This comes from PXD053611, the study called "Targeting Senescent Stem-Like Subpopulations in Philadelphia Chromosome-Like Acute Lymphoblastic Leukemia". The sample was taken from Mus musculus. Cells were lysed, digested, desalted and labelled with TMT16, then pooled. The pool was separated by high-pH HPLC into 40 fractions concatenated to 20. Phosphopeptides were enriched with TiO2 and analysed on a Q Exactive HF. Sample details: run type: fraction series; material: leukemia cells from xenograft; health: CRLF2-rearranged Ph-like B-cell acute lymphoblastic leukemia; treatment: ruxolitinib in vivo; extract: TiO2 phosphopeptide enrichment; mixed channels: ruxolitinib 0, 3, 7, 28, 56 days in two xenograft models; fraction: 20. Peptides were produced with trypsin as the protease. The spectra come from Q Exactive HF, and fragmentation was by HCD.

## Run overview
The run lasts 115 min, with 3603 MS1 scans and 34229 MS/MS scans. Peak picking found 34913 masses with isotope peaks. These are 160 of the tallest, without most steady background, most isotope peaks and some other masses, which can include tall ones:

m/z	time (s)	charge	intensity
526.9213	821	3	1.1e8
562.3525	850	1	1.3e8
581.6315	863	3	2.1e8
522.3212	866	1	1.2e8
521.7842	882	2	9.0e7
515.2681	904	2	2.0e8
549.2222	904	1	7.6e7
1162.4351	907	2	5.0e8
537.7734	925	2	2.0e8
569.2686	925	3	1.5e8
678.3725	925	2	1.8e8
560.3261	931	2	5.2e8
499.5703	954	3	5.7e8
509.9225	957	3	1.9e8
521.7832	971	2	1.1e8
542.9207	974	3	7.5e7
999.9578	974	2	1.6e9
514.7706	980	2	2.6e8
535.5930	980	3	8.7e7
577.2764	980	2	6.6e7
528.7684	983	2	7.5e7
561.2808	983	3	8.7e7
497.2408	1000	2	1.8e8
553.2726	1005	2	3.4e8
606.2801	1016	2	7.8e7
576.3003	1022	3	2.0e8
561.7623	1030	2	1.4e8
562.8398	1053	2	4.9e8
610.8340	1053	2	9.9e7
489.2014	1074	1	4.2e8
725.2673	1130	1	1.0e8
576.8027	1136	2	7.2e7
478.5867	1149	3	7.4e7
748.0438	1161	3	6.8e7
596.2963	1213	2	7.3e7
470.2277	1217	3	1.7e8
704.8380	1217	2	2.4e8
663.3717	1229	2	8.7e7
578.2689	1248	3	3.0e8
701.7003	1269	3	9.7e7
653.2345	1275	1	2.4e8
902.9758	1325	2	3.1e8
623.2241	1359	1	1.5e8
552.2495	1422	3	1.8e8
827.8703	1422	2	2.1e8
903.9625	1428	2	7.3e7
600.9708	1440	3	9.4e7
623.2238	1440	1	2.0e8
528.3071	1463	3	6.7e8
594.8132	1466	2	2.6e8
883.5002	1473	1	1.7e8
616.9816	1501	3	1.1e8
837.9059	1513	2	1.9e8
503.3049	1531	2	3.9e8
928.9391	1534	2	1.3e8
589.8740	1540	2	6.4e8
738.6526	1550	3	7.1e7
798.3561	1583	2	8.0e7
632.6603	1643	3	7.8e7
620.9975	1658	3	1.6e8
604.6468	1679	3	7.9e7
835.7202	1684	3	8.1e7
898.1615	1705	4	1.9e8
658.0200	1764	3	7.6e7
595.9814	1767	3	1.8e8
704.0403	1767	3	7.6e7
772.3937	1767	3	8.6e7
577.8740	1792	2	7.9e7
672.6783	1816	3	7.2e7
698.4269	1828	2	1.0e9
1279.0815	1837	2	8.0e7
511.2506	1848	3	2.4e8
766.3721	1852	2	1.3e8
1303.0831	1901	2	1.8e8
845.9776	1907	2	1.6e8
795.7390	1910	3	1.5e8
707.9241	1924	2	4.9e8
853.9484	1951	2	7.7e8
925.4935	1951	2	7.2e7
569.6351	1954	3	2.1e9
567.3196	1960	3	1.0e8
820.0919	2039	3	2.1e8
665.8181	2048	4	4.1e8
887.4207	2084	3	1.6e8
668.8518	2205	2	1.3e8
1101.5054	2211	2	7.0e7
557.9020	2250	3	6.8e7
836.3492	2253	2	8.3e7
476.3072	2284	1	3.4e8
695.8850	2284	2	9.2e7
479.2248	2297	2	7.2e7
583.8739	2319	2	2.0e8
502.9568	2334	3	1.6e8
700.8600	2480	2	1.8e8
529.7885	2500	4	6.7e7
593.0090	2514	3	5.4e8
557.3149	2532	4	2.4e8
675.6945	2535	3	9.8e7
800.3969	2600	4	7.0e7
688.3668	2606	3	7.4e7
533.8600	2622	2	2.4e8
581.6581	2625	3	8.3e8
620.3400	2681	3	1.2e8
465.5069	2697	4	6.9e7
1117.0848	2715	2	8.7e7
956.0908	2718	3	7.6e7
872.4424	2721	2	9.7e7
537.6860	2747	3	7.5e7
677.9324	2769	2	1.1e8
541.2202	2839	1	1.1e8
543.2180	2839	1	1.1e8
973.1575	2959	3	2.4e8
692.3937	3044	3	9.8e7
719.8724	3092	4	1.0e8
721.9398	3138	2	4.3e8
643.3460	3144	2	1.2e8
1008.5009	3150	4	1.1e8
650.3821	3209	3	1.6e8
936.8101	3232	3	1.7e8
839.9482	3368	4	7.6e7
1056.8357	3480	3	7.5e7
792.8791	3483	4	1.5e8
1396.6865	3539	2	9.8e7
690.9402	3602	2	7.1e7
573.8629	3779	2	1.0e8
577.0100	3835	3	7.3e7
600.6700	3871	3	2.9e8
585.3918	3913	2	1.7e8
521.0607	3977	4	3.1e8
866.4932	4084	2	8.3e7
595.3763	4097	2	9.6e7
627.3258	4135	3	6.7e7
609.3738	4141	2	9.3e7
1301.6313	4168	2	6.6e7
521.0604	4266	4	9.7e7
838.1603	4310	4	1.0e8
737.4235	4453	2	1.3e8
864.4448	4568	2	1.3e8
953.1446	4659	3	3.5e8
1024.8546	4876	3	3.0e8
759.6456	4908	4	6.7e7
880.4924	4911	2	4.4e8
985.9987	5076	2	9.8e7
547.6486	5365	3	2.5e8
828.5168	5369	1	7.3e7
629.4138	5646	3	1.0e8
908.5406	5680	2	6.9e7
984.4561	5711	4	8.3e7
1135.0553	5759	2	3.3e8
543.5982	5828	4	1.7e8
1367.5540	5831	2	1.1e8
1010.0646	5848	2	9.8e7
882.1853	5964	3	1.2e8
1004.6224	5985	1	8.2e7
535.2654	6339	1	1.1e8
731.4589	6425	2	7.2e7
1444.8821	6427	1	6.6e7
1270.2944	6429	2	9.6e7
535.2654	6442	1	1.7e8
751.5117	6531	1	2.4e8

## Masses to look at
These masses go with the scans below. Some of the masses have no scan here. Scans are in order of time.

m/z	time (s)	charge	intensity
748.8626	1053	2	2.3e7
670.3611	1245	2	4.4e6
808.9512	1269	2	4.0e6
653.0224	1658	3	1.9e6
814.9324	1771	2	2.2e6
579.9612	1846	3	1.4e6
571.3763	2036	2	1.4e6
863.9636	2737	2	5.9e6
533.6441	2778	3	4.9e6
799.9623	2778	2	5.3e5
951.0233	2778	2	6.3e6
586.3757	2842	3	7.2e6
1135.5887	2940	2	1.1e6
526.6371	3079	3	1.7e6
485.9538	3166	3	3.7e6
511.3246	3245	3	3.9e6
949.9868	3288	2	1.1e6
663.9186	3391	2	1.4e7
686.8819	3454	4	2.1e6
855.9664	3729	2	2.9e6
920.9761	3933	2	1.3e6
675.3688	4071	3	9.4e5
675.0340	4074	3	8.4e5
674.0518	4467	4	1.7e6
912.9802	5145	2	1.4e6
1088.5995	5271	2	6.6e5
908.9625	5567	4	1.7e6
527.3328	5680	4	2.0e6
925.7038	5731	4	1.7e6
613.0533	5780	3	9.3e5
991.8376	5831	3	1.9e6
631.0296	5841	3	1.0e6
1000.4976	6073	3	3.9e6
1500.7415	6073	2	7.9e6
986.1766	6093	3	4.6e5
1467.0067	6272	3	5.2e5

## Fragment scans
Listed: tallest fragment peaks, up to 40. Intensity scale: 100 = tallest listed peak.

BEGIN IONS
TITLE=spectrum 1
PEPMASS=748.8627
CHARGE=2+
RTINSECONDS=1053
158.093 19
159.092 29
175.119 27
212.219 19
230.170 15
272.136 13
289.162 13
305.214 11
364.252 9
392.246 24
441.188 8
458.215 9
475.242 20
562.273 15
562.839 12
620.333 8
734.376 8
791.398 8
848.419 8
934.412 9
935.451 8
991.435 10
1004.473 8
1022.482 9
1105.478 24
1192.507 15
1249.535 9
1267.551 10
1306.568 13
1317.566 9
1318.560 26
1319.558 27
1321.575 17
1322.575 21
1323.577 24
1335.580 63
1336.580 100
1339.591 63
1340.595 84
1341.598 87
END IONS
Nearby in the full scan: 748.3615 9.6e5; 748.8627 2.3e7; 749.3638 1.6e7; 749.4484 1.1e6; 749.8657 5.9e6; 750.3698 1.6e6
Peak annotations: 562.273 (y5); 934.412 (y11); 991.435 (y12 +G); 1105.478 (y14 +GG); 392.246 (b1 +[TMTpro]-S); 620.333 (b5); 734.376 (b7 +GG); 791.398 (b8 +G); 848.419 (b9 +G); 935.451 (b10 +S); 364.252 (a1); 159.092 (imm. W); 305.214 (intact tag)
Peptide call: [TMTpro]-SGGGGGGGGSWGGRS
Probability: 99%

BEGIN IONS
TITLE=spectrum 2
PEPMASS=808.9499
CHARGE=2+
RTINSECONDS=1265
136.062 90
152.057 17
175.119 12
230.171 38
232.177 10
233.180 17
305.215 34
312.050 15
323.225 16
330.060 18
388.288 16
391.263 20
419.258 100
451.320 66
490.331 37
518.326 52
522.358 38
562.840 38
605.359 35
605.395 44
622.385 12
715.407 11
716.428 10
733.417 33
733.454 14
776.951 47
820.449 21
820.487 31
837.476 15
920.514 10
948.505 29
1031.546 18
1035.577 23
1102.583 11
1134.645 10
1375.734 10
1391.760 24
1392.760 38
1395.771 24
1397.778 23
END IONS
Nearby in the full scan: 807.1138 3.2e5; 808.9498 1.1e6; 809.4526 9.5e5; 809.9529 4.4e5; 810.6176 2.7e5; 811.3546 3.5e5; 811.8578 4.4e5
Peak annotations: 451.320 (y1 +K[TMTpro]); 522.358 (y2 +A); 419.258 (b1 +[TMTpro]-N); 518.326 (b2 +V); 605.359 (b3 +S); 733.417 (b4 +Q); 820.449 (b5 +S); 948.505 (b6 +Q); 605.395 (y3-CH4SO); 733.454 (y4-CH4SO); 820.487 (y5-CH4SO); 1035.577 (y7-CH4SO); 1134.645 (y8-CH4SO); 715.407 (b4-H2O); 1031.546 (b7-CH4SO); 1102.583 (b8-CH4SO); 391.263 (a1); 490.331 (a2); 920.514 (a6); 776.951 (precursor-CH4SO^2); 305.215 (intact tag)
Peptide call: [TMTpro]-NVSQSQM[Oxidation]AK[TMTpro]
Probability: 99%

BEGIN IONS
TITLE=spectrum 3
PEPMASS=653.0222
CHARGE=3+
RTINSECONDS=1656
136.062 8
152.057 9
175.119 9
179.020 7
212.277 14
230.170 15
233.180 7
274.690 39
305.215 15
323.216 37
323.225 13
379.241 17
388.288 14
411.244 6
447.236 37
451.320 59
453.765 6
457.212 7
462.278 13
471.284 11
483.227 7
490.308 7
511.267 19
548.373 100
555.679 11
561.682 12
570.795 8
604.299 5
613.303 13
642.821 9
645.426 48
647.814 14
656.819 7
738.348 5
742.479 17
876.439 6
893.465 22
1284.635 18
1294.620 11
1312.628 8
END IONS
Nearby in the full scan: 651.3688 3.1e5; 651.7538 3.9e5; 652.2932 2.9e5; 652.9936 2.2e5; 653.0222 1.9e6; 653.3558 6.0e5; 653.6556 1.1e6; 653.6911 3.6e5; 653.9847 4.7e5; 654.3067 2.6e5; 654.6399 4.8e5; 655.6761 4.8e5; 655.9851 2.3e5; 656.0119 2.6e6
Peak annotations: 451.320 (y1 +K[TMTpro]); 548.373 (y2 +P); 274.690 (y2^2); 645.426 (y3 +P); 323.216 (y3^2); 893.465 (b5); 447.236 (b5^2); 613.303 (b9^2); 1312.628 (b10 +S); 656.819 (b10^2); 876.439 (b5-NH3); 604.299 (b9-H2O^2); 1294.620 (b10-H2O); 647.814 (b10-H2O^2); 1284.635 (a10); 305.215 (intact tag)
Peptide call: [TMTpro]-RTSEDTSSGSPPK[TMTpro]
Probability: 90%

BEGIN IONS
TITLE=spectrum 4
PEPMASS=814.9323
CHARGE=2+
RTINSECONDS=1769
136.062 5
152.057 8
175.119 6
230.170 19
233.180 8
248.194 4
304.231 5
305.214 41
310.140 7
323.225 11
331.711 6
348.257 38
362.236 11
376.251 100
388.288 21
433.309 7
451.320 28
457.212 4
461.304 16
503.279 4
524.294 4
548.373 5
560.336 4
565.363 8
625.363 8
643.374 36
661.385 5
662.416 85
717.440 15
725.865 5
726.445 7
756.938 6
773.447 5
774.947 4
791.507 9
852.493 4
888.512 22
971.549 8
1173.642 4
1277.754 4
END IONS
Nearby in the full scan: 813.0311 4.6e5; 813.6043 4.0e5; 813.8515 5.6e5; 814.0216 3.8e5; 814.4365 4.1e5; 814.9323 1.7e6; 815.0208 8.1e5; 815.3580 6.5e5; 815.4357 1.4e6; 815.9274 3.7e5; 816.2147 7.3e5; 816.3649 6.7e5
Peak annotations: 451.320 (y1 +K[TMTpro]); 565.363 (y2 +N); 662.416 (y3 +P); 888.512 (y5 +PE); 376.251 (b1 +[TMTpro]-A); 560.336 (b3 +PS); 433.309 (y1-H2O); 773.447 (y4-H2O); 971.549 (y6-H3PO4); 643.374 (b4-H3PO4); 348.257 (a1); 305.214 (intact tag)
Peptide call: [TMTpro]-APST[Phospho]PEPNK[TMTpro]
Probability: 99%

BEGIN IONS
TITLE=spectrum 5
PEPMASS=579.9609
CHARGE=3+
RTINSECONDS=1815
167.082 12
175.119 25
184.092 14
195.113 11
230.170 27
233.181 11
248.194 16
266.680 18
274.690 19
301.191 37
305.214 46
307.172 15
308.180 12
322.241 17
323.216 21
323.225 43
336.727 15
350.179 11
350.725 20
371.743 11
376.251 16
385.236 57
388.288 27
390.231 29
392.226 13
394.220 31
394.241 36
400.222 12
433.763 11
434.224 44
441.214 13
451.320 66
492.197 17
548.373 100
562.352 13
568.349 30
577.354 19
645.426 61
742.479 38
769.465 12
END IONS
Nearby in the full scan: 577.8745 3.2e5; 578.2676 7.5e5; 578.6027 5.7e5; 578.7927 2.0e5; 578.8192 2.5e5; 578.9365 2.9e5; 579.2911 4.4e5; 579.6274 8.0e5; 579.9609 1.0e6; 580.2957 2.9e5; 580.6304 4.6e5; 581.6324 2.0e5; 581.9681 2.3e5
Peak annotations: -
Peptide call: none found

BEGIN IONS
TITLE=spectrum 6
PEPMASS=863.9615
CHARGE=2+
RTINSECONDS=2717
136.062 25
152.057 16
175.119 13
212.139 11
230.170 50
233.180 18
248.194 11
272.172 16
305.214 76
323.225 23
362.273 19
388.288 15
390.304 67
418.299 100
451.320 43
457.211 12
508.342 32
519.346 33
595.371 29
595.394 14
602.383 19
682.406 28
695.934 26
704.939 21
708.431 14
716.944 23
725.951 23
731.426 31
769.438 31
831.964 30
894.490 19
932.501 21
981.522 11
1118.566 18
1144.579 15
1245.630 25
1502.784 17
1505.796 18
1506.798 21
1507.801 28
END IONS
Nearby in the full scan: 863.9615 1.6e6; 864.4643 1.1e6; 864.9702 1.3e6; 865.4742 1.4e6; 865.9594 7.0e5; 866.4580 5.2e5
Peak annotations: 451.320 (y1 +K[TMTpro]); 508.342 (y2 +G); 595.371 (y3 +S); 682.406 (y4 +S); 769.438 (y5 +S); 932.501 (y6 +Y); 418.299 (b1 +[TMTpro]-I); 519.346 (b2 +T); 1144.579 (y8-CH4SO); 1245.630 (y9-CH4SO); 602.383 (b3-CH4SO); 731.426 (b4-CH4SO); 894.490 (b5-CH4SO); 981.522 (b6-CH4SO); 390.304 (a1); 831.964 (precursor-CH4SO^2); 305.214 (intact tag)
Peptide call: [TMTpro]-ITM[Oxidation]EYSSSGK[TMTpro]
Probability: 99%

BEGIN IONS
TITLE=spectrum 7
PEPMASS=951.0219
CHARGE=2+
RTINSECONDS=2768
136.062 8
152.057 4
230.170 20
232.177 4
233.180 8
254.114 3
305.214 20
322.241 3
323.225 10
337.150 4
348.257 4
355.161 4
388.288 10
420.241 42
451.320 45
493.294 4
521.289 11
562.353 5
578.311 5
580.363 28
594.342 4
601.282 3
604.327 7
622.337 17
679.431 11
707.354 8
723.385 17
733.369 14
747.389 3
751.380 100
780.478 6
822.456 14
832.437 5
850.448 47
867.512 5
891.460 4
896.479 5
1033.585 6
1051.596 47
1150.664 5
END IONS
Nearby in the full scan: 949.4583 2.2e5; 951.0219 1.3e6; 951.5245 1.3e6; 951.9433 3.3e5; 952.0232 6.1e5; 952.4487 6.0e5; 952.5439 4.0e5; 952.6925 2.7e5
Peak annotations: 451.320 (y1 +K[TMTpro]); 580.363 (y2 +E); 679.431 (y3 +V); 780.478 (y4 +T); 867.512 (y5 +S); 1051.596 (y7 +PS); 1150.664 (y8 +V); 420.241 (b1 +[TMTpro]-D); 521.289 (b2 +T); 622.337 (b3 +T); 751.380 (b4 +E); 850.448 (b5 +V); 562.353 (y2-H2O); 1033.585 (y7-H2O); 604.327 (b3-H2O); 733.369 (b4-H2O); 832.437 (b5-H2O); 493.294 (a2); 594.342 (a3); 723.385 (a4); 822.456 (a5); 601.282 (int PSSTVE); 305.214 (intact tag)
Peptide call: [TMTpro]-DTTEVPSSTVEK[TMTpro]
Probability: 99%

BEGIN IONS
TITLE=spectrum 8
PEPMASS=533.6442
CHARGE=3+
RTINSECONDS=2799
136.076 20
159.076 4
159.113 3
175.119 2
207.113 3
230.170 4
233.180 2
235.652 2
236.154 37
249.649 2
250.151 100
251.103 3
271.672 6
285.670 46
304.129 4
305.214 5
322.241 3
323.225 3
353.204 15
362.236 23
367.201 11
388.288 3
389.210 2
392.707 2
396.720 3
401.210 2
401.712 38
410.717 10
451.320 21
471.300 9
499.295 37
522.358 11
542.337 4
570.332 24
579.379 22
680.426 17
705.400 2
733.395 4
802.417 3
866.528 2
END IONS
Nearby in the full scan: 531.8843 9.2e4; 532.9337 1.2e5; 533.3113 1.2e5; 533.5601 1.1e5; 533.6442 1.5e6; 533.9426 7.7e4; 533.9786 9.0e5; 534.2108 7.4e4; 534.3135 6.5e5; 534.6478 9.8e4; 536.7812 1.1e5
Peak annotations: 451.320 (y1 +K[TMTpro]); 522.358 (y2 +A); 579.379 (y3 +G); 680.426 (y4 +T); 866.528 (y6 +SV); 362.236 (b1 +[TMTpro]-G); 499.295 (b2 +H); 250.151 (b2^2); 570.332 (b3 +A); 285.670 (b3^2); 733.395 (b4 +Y); 367.201 (b4^2); 410.717 (b5^2 +S); 802.417 (b5-H2O); 401.712 (b5-H2O^2); 471.300 (a2); 542.337 (a3); 705.400 (a4); 159.076 (int TG); 251.103 (int YS); 136.076 (imm. Y); 305.214 (intact tag)
Peptide call: [TMTpro]-GHAYSVTGAK[TMTpro]
Probability: 99%

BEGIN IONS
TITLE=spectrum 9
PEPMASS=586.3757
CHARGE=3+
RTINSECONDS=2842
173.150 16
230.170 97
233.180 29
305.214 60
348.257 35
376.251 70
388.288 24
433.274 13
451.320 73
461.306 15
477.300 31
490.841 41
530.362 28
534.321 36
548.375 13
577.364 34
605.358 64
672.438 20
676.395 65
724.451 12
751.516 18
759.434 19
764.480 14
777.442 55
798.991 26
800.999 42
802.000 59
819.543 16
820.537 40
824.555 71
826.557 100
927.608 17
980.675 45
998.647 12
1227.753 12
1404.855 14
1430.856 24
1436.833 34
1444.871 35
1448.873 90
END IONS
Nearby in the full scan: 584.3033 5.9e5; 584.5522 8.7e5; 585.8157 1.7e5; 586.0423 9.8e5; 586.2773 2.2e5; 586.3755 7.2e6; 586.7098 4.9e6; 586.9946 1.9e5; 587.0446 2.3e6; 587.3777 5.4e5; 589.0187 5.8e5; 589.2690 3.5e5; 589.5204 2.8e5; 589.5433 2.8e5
Peak annotations: 451.320 (y1 +K[TMTpro]); 980.675 (y3 +PK[TMTpro]); 490.841 (y3^2); 376.251 (b1 +[TMTpro]-A); 477.300 (b2 +T); 534.321 (b3 +G); 605.358 (b4 +A); 676.395 (b5 +A); 777.442 (b6 +T); 759.434 (b6-H2O); 348.257 (a1); 577.364 (a4); 305.214 (intact tag)
Peptide call: [TMTpro]-ATGAATPK[TMTpro]K[TMTpro]
Probability: 99%

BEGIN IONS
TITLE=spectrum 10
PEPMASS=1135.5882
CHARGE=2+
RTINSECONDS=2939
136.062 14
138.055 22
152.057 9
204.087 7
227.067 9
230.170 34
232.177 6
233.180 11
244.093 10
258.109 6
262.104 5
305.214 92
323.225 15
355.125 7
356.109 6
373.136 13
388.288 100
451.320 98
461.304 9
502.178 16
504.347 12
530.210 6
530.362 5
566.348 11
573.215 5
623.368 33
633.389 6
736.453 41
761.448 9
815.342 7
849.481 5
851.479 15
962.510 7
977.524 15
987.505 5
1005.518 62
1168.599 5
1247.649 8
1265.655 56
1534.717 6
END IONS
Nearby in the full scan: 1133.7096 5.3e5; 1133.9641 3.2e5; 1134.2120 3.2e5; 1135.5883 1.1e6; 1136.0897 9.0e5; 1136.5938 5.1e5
Peak annotations: 451.320 (y1 +K[TMTpro]); 566.348 (y2 +D); 623.368 (y3 +G); 736.453 (y4 +L); 851.479 (y5 +D); 1168.599 (y8 +STE); 1265.655 (y9 +P); 849.481 (y10^2 +K[TMTpro]); 373.136 (b3 +[Acetyl]-SDQ); 502.178 (b4 +E); 573.215 (b5 +A); 1005.518 (b6 +K[TMTpro]); 1534.717 (b11); 962.510 (y6-H2O); 1247.649 (y9-H2O); 227.067 (b2-H2O); 355.125 (b3-H2O); 356.109 (b3-NH3); 987.505 (b6-H2O); 977.524 (a6); 244.093 (int DQ); 258.109 (int QE); 504.347 (int AK[TMTpro]); 530.210 (int PSTED); 530.362 (int K[TMTpro]P); 633.389 (int EAK[TMTpro]); 761.448 (int QEAK[TMTpro]); 305.214 (intact tag)
Peptide call: [Acetyl]-SDQEAK[TMTpro]PSTEDLGDK[TMTpro]
Probability: 99%

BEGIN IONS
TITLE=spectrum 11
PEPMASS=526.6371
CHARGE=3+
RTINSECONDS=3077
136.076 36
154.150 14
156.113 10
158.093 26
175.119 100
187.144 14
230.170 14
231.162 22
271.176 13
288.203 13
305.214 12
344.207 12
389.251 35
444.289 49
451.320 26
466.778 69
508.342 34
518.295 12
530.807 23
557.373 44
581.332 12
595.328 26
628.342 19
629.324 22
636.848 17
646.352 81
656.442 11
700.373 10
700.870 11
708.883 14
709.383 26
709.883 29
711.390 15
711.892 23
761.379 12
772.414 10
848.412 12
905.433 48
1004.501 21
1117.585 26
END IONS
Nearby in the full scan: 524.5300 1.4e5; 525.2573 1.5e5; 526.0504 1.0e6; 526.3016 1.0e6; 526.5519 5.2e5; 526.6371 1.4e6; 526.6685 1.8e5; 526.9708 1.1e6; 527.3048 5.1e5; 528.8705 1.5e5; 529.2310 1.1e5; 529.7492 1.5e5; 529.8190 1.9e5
Peak annotations: 175.119 (y1 +R); 288.203 (y2 +L); 389.251 (y3 +T); 518.295 (y4 +E); 646.352 (y5 +Q); 761.379 (y6 +D); 848.412 (y7 +S); 905.433 (y8 +G); 1004.501 (y9 +V); 1117.585 (y10 +L); 231.162 (b1^2 +[TMTpro]-R); 466.778 (b6^2); 530.807 (b7^2 +Q); 595.328 (b8^2 +E); 158.093 (y1-NH3); 271.176 (y2-NH3); 628.342 (y5-H2O); 629.324 (y5-NH3); 557.373 (b2-NH3); 656.442 (b3-NH3); 636.848 (b9-H2O^2); 305.214 (intact tag)
Peptide call: [TMTpro]-RLVGSDQETLR
Probability: 99%

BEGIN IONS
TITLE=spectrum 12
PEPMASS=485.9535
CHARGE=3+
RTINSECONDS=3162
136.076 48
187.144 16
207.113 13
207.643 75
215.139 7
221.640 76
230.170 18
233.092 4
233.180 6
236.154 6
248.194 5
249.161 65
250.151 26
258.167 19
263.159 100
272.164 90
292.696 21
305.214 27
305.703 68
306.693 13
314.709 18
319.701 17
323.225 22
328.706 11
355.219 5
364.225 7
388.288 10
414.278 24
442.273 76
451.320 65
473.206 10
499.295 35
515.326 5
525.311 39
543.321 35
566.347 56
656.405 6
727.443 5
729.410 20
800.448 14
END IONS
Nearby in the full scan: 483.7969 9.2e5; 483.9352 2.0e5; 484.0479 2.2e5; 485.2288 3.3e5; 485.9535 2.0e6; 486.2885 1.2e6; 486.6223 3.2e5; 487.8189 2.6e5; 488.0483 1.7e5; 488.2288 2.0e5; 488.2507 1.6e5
Peak annotations: 451.320 (y1 +K[TMTpro]); 566.347 (y2 +D); 729.410 (y3 +Y); 800.448 (y4 +A); 442.273 (b1 +[TMTpro]-H); 221.640 (b1^2); 543.321 (b2 +T); 272.164 (b2^2); 656.405 (b3 +L); 328.706 (b3^2); 727.443 (b4 +A); 364.225 (b4^2); 525.311 (b2-H2O); 263.159 (b2-H2O^2); 319.701 (b3-H2O^2); 355.219 (b4-H2O^2); 414.278 (a1); 515.326 (a2); 187.144 (int TL-CO); 215.139 (int TL); 136.076 (imm. Y); 305.214 (intact tag)
Peptide call: [TMTpro]-HTLAYDK[TMTpro]
Probability: 99%

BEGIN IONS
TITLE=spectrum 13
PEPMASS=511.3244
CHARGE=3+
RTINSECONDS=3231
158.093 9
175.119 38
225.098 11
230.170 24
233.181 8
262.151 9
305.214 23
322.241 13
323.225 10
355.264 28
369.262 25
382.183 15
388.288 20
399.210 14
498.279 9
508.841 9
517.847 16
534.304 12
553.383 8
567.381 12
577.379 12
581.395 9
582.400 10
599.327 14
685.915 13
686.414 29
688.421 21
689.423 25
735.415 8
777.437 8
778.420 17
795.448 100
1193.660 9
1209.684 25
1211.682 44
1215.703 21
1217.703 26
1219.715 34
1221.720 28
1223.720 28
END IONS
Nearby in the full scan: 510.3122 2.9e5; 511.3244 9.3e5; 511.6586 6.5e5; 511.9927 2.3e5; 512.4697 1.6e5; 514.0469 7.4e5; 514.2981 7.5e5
Peak annotations: 175.119 (y1 +R); 262.151 (y2 +S); 399.210 (y3 +H); 498.279 (y4 +V); 599.327 (y5 +T); 795.448 (y7 +PV); 369.262 (b1^2 +[TMTpro]-K[TMTpro]); 517.847 (b4^2 +PVT); 567.381 (b5^2 +V); 158.093 (y1-NH3); 382.183 (y3-NH3); 777.437 (y7-H2O); 778.420 (y7-NH3); 508.841 (b4-H2O^2); 534.304 (int PVTVH); 305.214 (intact tag)
Peptide call: [TMTpro]-K[TMTpro]PVTVHSR
Probability: 99%

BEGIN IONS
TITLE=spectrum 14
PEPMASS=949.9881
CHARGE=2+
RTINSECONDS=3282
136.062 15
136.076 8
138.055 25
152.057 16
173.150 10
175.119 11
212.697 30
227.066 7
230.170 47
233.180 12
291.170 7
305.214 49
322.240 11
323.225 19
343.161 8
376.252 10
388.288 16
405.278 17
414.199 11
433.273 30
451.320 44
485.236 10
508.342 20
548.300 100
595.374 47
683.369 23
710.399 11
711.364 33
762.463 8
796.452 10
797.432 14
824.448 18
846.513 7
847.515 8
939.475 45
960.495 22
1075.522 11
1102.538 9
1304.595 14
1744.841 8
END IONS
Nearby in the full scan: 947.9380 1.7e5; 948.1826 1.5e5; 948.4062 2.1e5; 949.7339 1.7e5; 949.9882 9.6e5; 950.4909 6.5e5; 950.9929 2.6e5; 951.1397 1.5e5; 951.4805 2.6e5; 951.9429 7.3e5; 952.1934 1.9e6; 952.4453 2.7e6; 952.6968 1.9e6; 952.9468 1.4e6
Peak annotations: 451.320 (y1 +K[TMTpro]); 508.342 (y2 +G); 595.374 (y3 +S); 710.399 (y4 +D); 797.432 (y5 +S); 960.495 (y6 +Y); 1075.522 (y7 +D); 433.273 (b1 +[TMTpro]-Q); 548.300 (b2 +D); 711.364 (b3 +Y); 824.448 (b4 +I); 939.475 (b5 +D); 1102.538 (b6 +Y); 1304.595 (b8 +SD); 405.278 (a1); 683.369 (a3); 796.452 (a4); 136.076 (imm. Y); 305.214 (intact tag)
Peptide call: [TMTpro]-QDYIDYSDSGK[TMTpro]
Probability: 99%

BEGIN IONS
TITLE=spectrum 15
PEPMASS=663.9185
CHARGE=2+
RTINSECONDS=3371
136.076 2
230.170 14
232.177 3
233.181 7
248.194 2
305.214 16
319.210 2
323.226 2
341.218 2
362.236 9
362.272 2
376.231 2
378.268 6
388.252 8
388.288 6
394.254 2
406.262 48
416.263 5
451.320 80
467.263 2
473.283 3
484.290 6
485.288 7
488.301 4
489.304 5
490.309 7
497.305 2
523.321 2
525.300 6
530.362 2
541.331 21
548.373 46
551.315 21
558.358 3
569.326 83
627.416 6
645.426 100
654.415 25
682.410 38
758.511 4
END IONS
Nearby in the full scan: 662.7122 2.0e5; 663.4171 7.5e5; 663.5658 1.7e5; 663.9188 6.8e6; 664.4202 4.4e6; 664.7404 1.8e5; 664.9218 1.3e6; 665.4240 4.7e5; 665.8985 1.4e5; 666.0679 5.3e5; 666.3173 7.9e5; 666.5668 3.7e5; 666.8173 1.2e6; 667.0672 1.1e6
Peak annotations: -
Peptide call: no peptide assigned

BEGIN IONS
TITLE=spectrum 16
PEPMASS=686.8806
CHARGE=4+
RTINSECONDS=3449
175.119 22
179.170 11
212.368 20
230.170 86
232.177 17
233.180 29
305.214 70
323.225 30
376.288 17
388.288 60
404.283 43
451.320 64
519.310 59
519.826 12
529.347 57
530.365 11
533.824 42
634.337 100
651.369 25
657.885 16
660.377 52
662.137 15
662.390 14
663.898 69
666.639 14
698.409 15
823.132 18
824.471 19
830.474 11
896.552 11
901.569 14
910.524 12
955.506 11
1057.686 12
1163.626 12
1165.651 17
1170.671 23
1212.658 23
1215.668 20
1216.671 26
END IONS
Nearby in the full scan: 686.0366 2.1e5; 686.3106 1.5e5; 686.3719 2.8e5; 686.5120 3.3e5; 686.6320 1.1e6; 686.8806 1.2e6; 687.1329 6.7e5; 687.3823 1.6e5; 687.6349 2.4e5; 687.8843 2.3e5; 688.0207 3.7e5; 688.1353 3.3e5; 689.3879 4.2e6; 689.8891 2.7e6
Peak annotations: 451.320 (y1 +K[TMTpro]); 1057.686 (y4 +SSK[TMTpro]); 529.347 (y4^2); 663.898 (y7^2 +PGD); 404.283 (b1 +[TMTpro]-V); 519.310 (b2 +D); 634.337 (b3 +D); 533.824 (b4^2 +K[TMTpro]); 698.409 (y8-H3PO4^2); 660.377 (b7-H3PO4^2); 376.288 (a1); 662.137 (precursor-H3PO4^4); 530.365 (int K[TMTpro]P); 305.214 (intact tag); 662.390 (precursor-H3PO4^4 M+1)
Peptide call: [TMTpro]-VDDK[TMTpro]PSS[Phospho]PGDSSK[TMTpro]K[TMTpro] picked at isotope +1
Probability: 90%

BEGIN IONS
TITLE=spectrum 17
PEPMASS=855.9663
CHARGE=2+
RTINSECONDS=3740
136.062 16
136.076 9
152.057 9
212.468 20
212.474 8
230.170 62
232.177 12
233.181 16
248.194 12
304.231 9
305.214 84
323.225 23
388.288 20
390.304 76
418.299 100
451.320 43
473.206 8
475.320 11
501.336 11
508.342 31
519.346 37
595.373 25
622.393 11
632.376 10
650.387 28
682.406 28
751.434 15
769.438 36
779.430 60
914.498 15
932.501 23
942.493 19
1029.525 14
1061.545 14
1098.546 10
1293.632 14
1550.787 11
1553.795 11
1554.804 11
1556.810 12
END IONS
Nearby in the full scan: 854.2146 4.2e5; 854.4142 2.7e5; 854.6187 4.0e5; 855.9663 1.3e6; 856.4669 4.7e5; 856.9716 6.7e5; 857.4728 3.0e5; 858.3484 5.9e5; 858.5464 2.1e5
Compared with scan 6, this peptide measures about 15.99 Da lighter. Recurring here: that scan's b1, b2, y1, y2, y3, y4, y5 and y6.
Peak annotations: 451.320 (y1 +K[TMTpro]); 508.342 (y2 +G); 595.373 (y3 +S); 682.406 (y4 +S); 769.438 (y5 +S); 932.501 (y6 +Y); 1061.545 (y7 +E); 1293.632 (y9 +TM); 418.299 (b1 +[TMTpro]-I); 519.346 (b2 +T); 650.387 (b3 +M); 779.430 (b4 +E); 942.493 (b5 +Y); 1029.525 (b6 +S); 751.434 (y5-H2O); 914.498 (y6-H2O); 501.336 (b2-H2O); 632.376 (b3-H2O); 1098.546 (b7-H2O); 390.304 (a1); 622.393 (a3); 136.076 (imm. Y); 305.214 (intact tag)
Peptide call: [TMTpro]-ITMEYSSSGK[TMTpro]
Probability: 99%

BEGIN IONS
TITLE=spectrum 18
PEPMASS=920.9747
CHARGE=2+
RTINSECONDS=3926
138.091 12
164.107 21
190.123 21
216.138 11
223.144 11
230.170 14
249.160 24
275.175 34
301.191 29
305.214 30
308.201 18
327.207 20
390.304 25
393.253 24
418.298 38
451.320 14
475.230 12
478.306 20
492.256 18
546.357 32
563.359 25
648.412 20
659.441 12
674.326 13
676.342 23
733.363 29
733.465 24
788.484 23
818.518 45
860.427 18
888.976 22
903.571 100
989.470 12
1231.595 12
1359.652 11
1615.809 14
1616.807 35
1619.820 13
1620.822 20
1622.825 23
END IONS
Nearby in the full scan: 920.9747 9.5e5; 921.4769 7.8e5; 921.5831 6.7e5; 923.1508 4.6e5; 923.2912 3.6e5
Peak annotations: 492.256 (y4); 676.342 (y6 +PS); 418.298 (b1 +[TMTpro]-L); 546.357 (b2 +Q); 659.441 (b3 +L); 788.484 (b4 +E); 475.230 (y4-NH3); 860.427 (y8-CH4SO); 989.470 (y9-CH4SO); 1231.595 (y11-CH4SO); 1359.652 (y12-CH4SO); 390.304 (a1); 888.976 (precursor-CH4SO^2); 305.214 (intact tag)
Peptide call: [TMTpro]-LQLEETM[Oxidation]PSPYGR
Probability: 99%

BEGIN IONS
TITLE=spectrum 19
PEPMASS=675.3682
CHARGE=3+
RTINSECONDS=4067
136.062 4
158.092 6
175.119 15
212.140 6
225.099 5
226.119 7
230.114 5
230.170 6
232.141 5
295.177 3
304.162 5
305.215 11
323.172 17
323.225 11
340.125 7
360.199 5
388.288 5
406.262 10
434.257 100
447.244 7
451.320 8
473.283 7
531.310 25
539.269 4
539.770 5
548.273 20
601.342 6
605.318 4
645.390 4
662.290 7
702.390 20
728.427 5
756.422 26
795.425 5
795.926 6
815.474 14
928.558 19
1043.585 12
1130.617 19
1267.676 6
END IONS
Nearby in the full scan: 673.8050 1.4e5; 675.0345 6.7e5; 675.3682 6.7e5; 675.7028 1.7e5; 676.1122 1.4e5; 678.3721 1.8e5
Peak annotations: 175.119 (y1 +R); 232.141 (y2 +G); 360.199 (y3 +Q); 473.283 (y4 +I); 601.342 (y5 +Q); 702.390 (y6 +T); 815.474 (y7 +L); 928.558 (y8 +L); 1043.585 (y9 +D); 1130.617 (y10 +S); 1267.676 (y11 +H); 795.425 (y14^2 +PPQ); 434.257 (b1 +[TMTpro]-E); 531.310 (b2 +P); 756.422 (b4 +PQ); 447.244 (b5^2 +H); 548.273 (b7^2 +SD); 158.092 (y1-NH3); 539.269 (b7-H2O^2); 406.262 (a1); 728.427 (a4); 225.099 (int HS); 226.119 (int PQ); 230.114 (int TQ); 323.172 (int PPQ); 340.125 (int HSD); 662.290 (int PPQHSD); 305.215 (intact tag); 539.770 (b7-H2O^2 M+1); 795.926 (y14^2 M+1)
Peptide call: [TMTpro]-EPPQHSDLLTQIQGR picked at isotope +1
Probability: 99%

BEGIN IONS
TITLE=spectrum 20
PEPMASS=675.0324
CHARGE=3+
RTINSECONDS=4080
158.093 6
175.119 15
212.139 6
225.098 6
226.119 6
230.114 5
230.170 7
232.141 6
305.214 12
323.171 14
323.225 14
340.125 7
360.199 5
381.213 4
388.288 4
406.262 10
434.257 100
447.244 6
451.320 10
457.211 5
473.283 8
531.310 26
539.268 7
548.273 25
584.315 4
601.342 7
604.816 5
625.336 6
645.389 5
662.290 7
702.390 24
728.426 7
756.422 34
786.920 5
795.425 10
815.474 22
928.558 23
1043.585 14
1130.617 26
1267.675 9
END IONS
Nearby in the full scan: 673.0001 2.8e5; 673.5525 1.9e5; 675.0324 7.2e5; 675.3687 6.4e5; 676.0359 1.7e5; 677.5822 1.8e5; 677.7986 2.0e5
Peak annotations: 175.119 (y1 +R); 232.141 (y2 +G); 360.199 (y3 +Q); 473.283 (y4 +I); 601.342 (y5 +Q); 702.390 (y6 +T); 815.474 (y7 +L); 928.558 (y8 +L); 1043.585 (y9 +D); 1130.617 (y10 +S); 1267.675 (y11 +H); 795.425 (y14^2 +PPQ); 434.257 (b1 +[TMTpro]-E); 531.310 (b2 +P); 756.422 (b4 +PQ); 447.244 (b5^2 +H); 548.273 (b7^2 +SD); 604.816 (b8^2 +L); 158.093 (y1-NH3); 584.315 (y5-NH3); 625.336 (y11-H2O^2); 539.268 (b7-H2O^2); 406.262 (a1); 728.426 (a4); 225.098 (int HS); 226.119 (int PQ); 230.114 (int TQ); 323.171 (int PPQ); 340.125 (int HSD); 662.290 (int PPQHSD); 305.214 (intact tag)
Peptide call: [TMTpro]-EPPQHSDLLTQIQGR
Probability: 99%

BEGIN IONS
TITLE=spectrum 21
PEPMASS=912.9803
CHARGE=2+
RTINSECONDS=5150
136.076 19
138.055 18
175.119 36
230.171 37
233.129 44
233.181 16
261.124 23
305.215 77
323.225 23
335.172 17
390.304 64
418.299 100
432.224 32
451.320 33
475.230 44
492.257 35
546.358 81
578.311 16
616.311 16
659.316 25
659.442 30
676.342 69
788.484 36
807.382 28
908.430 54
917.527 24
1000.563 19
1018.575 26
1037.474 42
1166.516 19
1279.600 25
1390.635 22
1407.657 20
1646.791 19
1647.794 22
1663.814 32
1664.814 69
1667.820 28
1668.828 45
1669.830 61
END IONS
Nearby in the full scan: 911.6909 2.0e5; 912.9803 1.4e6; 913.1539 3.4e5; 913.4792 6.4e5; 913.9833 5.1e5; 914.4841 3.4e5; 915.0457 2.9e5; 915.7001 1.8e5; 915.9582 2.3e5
Compared with scan 18, this peptide measures about 15.99 Da lighter. Shared peaks include scan 18's b1, b2, b3, b4, y4 and y6.
Peak annotations: 175.119 (y1 +R); 492.257 (y4 +PYG); 676.342 (y6 +PS); 807.382 (y7 +M); 908.430 (y8 +T); 1037.474 (y9 +E); 1166.516 (y10 +E); 1279.600 (y11 +L); 1407.657 (y12 +Q); 418.299 (b1 +[TMTpro]-L); 546.358 (b2 +Q); 659.442 (b3 +L); 788.484 (b4 +E); 917.527 (b5 +E); 1018.575 (b6 +T); 475.230 (y4-NH3); 659.316 (y6-NH3); 1390.635 (y12-NH3); 1000.563 (b6-H2O); 390.304 (a1); 233.129 (int PY-CO); 261.124 (int PY); 136.076 (imm. Y); 305.215 (intact tag)
Peptide call: [TMTpro]-LQLEETMPSPYGR
Probability: 99%

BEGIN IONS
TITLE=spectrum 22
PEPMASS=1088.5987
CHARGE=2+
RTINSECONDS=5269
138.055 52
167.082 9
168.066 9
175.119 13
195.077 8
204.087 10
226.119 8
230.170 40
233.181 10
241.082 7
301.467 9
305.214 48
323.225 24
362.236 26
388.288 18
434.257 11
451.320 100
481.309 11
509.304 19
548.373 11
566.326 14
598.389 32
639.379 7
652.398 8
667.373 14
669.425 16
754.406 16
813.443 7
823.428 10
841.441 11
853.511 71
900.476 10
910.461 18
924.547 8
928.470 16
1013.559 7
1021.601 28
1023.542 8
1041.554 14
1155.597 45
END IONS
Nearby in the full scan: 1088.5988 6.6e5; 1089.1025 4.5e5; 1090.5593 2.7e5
Peak annotations: 451.320 (y1 +K[TMTpro]); 598.389 (y2 +F); 669.425 (y3 +A); 853.511 (y5 +PS); 924.547 (y6 +A); 1021.601 (y7 +P); 362.236 (b1 +[TMTpro]-G); 509.304 (b2 +F); 566.326 (b3 +G); 667.373 (b4 +T); 754.406 (b5 +S); 841.441 (b6 +S); 928.470 (b7 +S); 1041.554 (b8 +L); 1155.597 (b9 +N); 652.398 (y3-NH3); 823.428 (b6-H2O); 910.461 (b7-H2O); 1023.542 (b8-H2O); 481.309 (a2); 639.379 (a4); 813.443 (a6); 900.476 (a7); 1013.559 (a8); 305.214 (intact tag)
Peptide call: [TMTpro]-GFGTSSSLNPAPSAFK[TMTpro]
Probability: 99%

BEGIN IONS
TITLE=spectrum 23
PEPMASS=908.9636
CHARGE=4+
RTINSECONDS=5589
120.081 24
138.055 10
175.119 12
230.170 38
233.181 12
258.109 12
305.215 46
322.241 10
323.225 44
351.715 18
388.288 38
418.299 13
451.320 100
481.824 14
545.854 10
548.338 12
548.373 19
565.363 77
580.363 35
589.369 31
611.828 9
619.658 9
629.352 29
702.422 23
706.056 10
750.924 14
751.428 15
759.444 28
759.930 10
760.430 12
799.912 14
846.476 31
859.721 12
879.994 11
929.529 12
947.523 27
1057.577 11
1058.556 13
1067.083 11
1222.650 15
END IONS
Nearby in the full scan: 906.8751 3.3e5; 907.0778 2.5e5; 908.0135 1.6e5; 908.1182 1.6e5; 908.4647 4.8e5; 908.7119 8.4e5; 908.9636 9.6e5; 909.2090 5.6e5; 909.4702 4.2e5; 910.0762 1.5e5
Peak annotations: -
Peptide call: not identified

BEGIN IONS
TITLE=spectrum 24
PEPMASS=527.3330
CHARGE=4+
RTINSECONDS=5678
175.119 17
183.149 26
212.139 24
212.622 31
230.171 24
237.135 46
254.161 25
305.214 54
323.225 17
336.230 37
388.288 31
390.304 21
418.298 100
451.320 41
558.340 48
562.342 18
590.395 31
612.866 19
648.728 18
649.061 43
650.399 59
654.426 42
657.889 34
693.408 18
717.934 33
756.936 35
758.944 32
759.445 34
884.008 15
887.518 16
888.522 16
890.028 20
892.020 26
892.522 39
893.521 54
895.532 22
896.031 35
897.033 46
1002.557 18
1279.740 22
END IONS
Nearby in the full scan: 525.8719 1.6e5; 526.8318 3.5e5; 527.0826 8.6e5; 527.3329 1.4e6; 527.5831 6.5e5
Peak annotations: 451.320 (y1 +K[TMTpro]); 562.342 (y8^2); 612.866 (y9^2 +T); 717.934 (y11^2 +PL); 418.298 (b1 +[TMTpro]-L); 336.230 (b3^2 +PR); 657.889 (b10^2); 693.408 (b11^2 +A); 590.395 (y2-NH3); 654.426 (b3-NH3); 390.304 (a1); 305.214 (intact tag)
Peptide call: [TMTpro]-LPRPLTSSASAIRK[TMTpro] picked at isotope +1
Probability: 99%

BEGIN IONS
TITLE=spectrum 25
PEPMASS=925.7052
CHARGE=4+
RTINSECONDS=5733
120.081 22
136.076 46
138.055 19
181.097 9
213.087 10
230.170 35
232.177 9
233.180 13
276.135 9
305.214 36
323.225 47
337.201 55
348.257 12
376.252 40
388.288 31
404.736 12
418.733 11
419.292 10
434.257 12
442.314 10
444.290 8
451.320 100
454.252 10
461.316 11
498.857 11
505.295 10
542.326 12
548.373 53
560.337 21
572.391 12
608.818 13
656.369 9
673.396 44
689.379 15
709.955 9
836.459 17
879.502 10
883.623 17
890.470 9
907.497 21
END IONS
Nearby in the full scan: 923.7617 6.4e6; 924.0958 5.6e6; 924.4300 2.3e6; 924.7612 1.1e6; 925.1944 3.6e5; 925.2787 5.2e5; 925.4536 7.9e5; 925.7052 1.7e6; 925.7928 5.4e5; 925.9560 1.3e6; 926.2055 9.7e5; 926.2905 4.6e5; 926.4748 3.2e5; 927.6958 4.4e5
Peak annotations: 451.320 (y1 +K[TMTpro]); 883.623 (y2 +K[TMTpro]); 442.314 (y2^2); 498.857 (y3^2 +I); 572.391 (y4^2 +F); 709.955 (y6^2 +FQ); 461.316 (b1 +[TMTpro]-R); 673.396 (b3 +PD); 337.201 (b3^2); 836.459 (b4 +Y); 418.733 (b4^2); 907.497 (b5 +A); 454.252 (b5^2); 656.369 (b3-NH3); 890.470 (b5-NH3); 879.502 (a5); 213.087 (int PD); 276.135 (int FQ); 120.081 (imm. F); 136.076 (imm. Y); 305.214 (intact tag)
Peptide call: [TMTpro]-RPDYAPM[Oxidation]ESS[Phospho]DEEDEEFQFIK[TMTpro]K[TMTpro] picked at isotope +1
Probability: 45%
Next best: [TMTpro]-RPDYAPM[Oxidation]ES[Phospho]SDEEDEEFQFIK[TMTpro]K[TMTpro] picked at isotope +1 [40%]; [TMTpro]-RPDYAP[Oxidation]MES[Phospho]SDEEDEEFQFIK[TMTpro]K[TMTpro] picked at isotope +1 [5%]

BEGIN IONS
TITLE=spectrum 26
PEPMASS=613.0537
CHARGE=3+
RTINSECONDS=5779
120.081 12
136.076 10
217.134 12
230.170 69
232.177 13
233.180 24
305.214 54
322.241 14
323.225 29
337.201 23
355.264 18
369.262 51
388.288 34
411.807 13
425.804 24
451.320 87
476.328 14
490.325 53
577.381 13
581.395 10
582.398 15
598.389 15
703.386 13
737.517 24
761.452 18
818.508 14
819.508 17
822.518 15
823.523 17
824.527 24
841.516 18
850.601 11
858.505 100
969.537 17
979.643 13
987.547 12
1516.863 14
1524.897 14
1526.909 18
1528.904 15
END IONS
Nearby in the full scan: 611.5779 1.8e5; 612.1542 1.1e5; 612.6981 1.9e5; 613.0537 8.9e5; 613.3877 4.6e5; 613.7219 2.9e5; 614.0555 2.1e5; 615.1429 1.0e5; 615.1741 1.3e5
Peak annotations: 451.320 (y1 +K[TMTpro]); 761.452 (y3 +FY); 858.505 (y4 +P); 987.547 (y5 +E); 737.517 (b1 +[TMTpro]-K[TMTpro]); 369.262 (b1^2); 850.601 (b2 +I); 425.804 (b2^2); 979.643 (b3 +E); 490.325 (b3^2); 969.537 (y5-H2O); 120.081 (imm. F); 136.076 (imm. Y); 305.214 (intact tag)
Peptide call: [TMTpro]-K[TMTpro]IEPFYK[TMTpro]
Probability: 95%

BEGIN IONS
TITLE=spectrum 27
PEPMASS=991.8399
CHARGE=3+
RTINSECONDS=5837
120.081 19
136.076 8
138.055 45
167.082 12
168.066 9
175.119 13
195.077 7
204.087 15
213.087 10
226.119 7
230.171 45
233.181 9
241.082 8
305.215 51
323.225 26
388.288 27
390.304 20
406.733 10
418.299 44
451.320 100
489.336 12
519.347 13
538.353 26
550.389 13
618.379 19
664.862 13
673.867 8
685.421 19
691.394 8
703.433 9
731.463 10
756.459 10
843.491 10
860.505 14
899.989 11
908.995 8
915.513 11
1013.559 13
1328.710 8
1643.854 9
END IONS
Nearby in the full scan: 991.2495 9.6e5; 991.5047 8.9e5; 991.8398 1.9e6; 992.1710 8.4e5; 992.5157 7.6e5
Peak annotations: 451.320 (y1 +K[TMTpro]); 538.353 (y2 +S); 685.421 (y3 +F); 756.459 (y4 +A); 843.491 (y5 +S); 418.299 (b1 +[TMTpro]-L); 489.336 (b2 +A); 618.379 (b3 +E); 731.463 (b4 +L); 860.505 (b5 +E); 1013.559 (y7-CH4SO); 1328.710 (b9-H3PO4); 664.862 (b9-H3PO4^2); 390.304 (a1); 120.081 (imm. F); 305.215 (intact tag)
Peptide call: [TMTpro]-LAELEQRS[Phospho]DQLLDM[Oxidation]SSAFSK[TMTpro] picked at isotope +1
Probability: 50%
Next best: [TMTpro]-LAELEQRSDQLLDM[Oxidation]S[Phospho]SAFSK[TMTpro] picked at isotope +1 [45%]

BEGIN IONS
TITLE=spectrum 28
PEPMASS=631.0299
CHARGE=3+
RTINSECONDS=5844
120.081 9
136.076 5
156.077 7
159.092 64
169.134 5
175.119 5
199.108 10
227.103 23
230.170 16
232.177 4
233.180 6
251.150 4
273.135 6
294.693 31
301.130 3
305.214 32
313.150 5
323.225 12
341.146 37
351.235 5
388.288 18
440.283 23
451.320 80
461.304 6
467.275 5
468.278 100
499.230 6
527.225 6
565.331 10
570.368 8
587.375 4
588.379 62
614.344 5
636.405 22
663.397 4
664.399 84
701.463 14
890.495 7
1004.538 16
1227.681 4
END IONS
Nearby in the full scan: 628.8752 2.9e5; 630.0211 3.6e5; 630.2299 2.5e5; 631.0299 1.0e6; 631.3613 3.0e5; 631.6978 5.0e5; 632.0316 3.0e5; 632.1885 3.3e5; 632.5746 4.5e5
Peak annotations: 451.320 (y1 +K[TMTpro]); 588.379 (y2 +H); 294.693 (y2^2); 701.463 (y3 +L); 351.235 (y3^2); 1227.681 (y7); 614.344 (y7^2); 468.278 (b1 +[TMTpro]-Y); 565.331 (b2 +P); 664.399 (b3 +V); 890.495 (b5 +PE); 1004.538 (b6 +N); 570.368 (y2-H2O); 440.283 (a1); 636.405 (a3); 199.108 (int PE-CO); 227.103 (int PE); 251.150 (int LH); 273.135 (int NW-CO); 301.130 (int NW); 341.146 (int PEN); 527.225 (int PENW); 136.076 (imm. Y); 159.092 (imm. W); 305.214 (intact tag)
Peptide call: [TMTpro]-YPVPENWLHK[TMTpro]
Probability: 99%

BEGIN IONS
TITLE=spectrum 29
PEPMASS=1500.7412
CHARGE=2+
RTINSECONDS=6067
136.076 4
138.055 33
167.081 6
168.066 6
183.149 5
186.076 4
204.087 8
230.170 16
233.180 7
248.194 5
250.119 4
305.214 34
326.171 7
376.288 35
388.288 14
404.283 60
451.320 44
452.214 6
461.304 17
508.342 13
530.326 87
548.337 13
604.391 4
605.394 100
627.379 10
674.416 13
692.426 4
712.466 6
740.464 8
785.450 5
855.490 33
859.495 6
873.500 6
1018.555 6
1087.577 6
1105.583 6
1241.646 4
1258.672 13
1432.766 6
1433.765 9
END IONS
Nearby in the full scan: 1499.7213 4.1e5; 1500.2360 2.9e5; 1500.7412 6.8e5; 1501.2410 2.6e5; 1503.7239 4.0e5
Peak annotations: 451.320 (y1 +K[TMTpro]); 508.342 (y2 +G); 605.394 (y3 +P); 404.283 (b1 +[TMTpro]-V); 461.304 (b2 +G); 674.416 (y4-H3PO4); 859.495 (y6-H3PO4); 1258.672 (y10-H3PO4); 530.326 (b3-H3PO4); 627.379 (b4-H3PO4); 740.464 (b5-H3PO4); 855.490 (b6-H3PO4); 1018.555 (b7-H3PO4); 1105.583 (b8-H3PO4); 1432.766 (b11-H3PO4); 376.288 (a1); 326.171 (int PLD); 136.076 (imm. Y); 305.214 (intact tag); 1433.765 (b11-H3PO4 M+1)
Peptide call: [TMTpro]-VGS[Phospho]PLDYSLVDLPSTNGQS[Phospho]PGK[TMTpro] picked at isotope +1
Probability: 90%

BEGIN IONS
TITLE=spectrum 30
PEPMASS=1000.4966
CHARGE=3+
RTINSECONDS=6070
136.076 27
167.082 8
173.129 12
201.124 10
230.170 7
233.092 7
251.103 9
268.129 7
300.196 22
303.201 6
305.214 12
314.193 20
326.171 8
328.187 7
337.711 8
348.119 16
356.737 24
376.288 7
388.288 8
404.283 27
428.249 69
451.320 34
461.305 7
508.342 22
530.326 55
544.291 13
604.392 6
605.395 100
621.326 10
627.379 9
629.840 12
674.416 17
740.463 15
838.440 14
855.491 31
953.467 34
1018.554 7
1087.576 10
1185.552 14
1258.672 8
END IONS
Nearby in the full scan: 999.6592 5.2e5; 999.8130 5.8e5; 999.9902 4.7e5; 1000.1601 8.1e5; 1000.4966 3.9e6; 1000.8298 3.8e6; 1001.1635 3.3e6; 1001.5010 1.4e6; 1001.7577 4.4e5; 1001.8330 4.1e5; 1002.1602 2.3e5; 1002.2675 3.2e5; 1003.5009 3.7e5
Peak annotations: 451.320 (y1 +K[TMTpro]); 508.342 (y2 +G); 605.395 (y3 +P); 303.201 (y3^2); 404.283 (b1 +[TMTpro]-V); 461.305 (b2 +G); 838.440 (b5 +S[Phospho]PL); 953.467 (b6 +D); 674.416 (y4-H3PO4); 337.711 (y4-H3PO4^2); 1258.672 (y10-H3PO4); 629.840 (y10-H3PO4^2); 530.326 (b3-H3PO4); 627.379 (b4-H3PO4); 740.463 (b5-H3PO4); 855.491 (b6-H3PO4); 1018.554 (b7-H3PO4); 1185.552 (b8-H2O); 376.288 (a1); 173.129 (int SL-CO); 201.124 (int SL); 233.092 (int YS-H2O); 251.103 (int YS); 326.171 (int PLD); 328.187 (int LVD); 136.076 (imm. Y); 305.214 (intact tag)
Peptide call: [TMTpro]-VGS[Phospho]PLDYSLVDLPSTNGQS[Phospho]PGK[TMTpro]
Probability: 98%

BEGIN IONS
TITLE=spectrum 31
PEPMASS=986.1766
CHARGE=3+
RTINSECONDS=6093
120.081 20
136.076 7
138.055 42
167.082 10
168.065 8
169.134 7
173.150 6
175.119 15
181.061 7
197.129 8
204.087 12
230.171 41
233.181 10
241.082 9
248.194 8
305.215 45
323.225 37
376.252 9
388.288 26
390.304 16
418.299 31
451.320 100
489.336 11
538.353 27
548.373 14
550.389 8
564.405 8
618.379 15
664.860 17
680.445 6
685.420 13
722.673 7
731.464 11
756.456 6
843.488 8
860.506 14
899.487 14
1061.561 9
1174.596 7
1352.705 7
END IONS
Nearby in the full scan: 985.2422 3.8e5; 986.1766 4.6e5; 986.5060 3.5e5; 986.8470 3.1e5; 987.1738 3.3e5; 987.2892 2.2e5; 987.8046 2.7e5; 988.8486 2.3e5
Peak annotations: 451.320 (y1 +K[TMTpro]); 538.353 (y2 +S); 685.420 (y3 +F); 756.456 (y4 +A); 843.488 (y5 +S); 1061.561 (y7 +MS); 418.299 (b1 +[TMTpro]-L); 489.336 (b2 +A); 618.379 (b3 +E); 731.464 (b4 +L); 860.506 (b5 +E); 664.860 (b9-H3PO4^2); 899.487 (b13-H3PO4^2); 390.304 (a1); 120.081 (imm. F); 305.215 (intact tag)
Peptide call: [TMTpro]-LAELEQRS[Phospho]DQLLDMSSAFSK[TMTpro]
Probability: 99%

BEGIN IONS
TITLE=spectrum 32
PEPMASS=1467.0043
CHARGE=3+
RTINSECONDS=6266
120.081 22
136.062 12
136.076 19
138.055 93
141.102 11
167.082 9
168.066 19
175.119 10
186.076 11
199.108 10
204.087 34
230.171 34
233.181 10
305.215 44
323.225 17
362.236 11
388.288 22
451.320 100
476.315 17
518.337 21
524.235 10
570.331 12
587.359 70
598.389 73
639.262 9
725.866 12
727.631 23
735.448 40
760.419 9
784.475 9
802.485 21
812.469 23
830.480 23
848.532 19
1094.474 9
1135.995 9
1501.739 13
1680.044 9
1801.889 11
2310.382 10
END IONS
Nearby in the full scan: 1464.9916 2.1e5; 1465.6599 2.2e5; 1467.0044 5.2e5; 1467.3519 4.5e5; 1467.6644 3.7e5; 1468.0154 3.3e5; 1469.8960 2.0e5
Peak annotations: 451.320 (y1 +K[TMTpro]); 598.389 (y2 +F); 735.448 (y3 +H); 848.532 (y4 +L); 1501.739 (y9); 362.236 (b1 +[TMTpro]-G); 518.337 (b2 +R); 587.359 (b3-H3PO4); 812.469 (b5-H3PO4); 725.866 (b11-H3PO4^2); 524.235 (int PPAEE); 639.262 (int PPAEED); 120.081 (imm. F); 136.076 (imm. Y); 305.215 (intact tag)
Peptide call: [TMTpro]-GRS[Phospho]PQPPAEEDEDDFDDTLVAIDTYNC[Carbamidomethyl]DLHFK[TMTpro] picked at isotope +1
Probability: 90%

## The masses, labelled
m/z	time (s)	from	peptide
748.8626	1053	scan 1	[TMTpro]-SGGGGGGGGSWGGRS
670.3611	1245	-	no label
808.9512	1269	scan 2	[TMTpro]-NVSQSQM[Oxidation]AK[TMTpro]
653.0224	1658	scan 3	[TMTpro]-RTSEDTSSGSPPK[TMTpro]
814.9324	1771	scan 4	[TMTpro]-APST[Phospho]PEPNK[TMTpro]
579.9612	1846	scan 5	no label
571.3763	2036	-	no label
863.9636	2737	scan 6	[TMTpro]-ITM[Oxidation]EYSSSGK[TMTpro]
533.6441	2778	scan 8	[TMTpro]-GHAYSVTGAK[TMTpro]
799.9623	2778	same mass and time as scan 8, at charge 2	[TMTpro]-GHAYSVTGAK[TMTpro]
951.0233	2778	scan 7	[TMTpro]-DTTEVPSSTVEK[TMTpro]
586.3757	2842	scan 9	[TMTpro]-ATGAATPK[TMTpro]K[TMTpro]
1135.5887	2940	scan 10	[Acetyl]-SDQEAK[TMTpro]PSTEDLGDK[TMTpro]
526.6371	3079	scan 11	[TMTpro]-RLVGSDQETLR
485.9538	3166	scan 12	[TMTpro]-HTLAYDK[TMTpro]
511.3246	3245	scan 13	[TMTpro]-K[TMTpro]PVTVHSR
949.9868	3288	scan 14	[TMTpro]-QDYIDYSDSGK[TMTpro]
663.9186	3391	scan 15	no label
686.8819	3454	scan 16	[TMTpro]-VDDK[TMTpro]PSS[Phospho]PGDSSK[TMTpro]K[TMTpro] picked at isotope +1
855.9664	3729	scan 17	[TMTpro]-ITMEYSSSGK[TMTpro]
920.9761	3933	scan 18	[TMTpro]-LQLEETM[Oxidation]PSPYGR
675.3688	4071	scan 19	[TMTpro]-EPPQHSDLLTQIQGR picked at isotope +1
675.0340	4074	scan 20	[TMTpro]-EPPQHSDLLTQIQGR
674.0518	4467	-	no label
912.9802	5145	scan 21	[TMTpro]-LQLEETMPSPYGR
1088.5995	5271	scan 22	[TMTpro]-GFGTSSSLNPAPSAFK[TMTpro]
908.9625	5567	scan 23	no label
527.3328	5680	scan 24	[TMTpro]-LPRPLTSSASAIRK[TMTpro] picked at isotope +1
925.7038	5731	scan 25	[TMTpro]-RPDYAPM[Oxidation]ESS[Phospho]DEEDEEFQFIK[TMTpro]K[TMTpro] picked at isotope +1 (site uncertain)
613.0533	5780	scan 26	[TMTpro]-K[TMTpro]IEPFYK[TMTpro]
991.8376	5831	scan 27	[TMTpro]-LAELEQRS[Phospho]DQLLDM[Oxidation]SSAFSK[TMTpro] picked at isotope +1 (site uncertain)
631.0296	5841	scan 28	[TMTpro]-YPVPENWLHK[TMTpro]
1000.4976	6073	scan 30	[TMTpro]-VGS[Phospho]PLDYSLVDLPSTNGQS[Phospho]PGK[TMTpro]
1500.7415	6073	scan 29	[TMTpro]-VGS[Phospho]PLDYSLVDLPSTNGQS[Phospho]PGK[TMTpro] picked at isotope +1
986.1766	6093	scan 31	[TMTpro]-LAELEQRS[Phospho]DQLLDMSSAFSK[TMTpro]
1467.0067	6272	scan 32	[TMTpro]-GRS[Phospho]PQPPAEEDEDDFDDTLVAIDTYNC[Carbamidomethyl]DLHFK[TMTpro] picked at isotope +1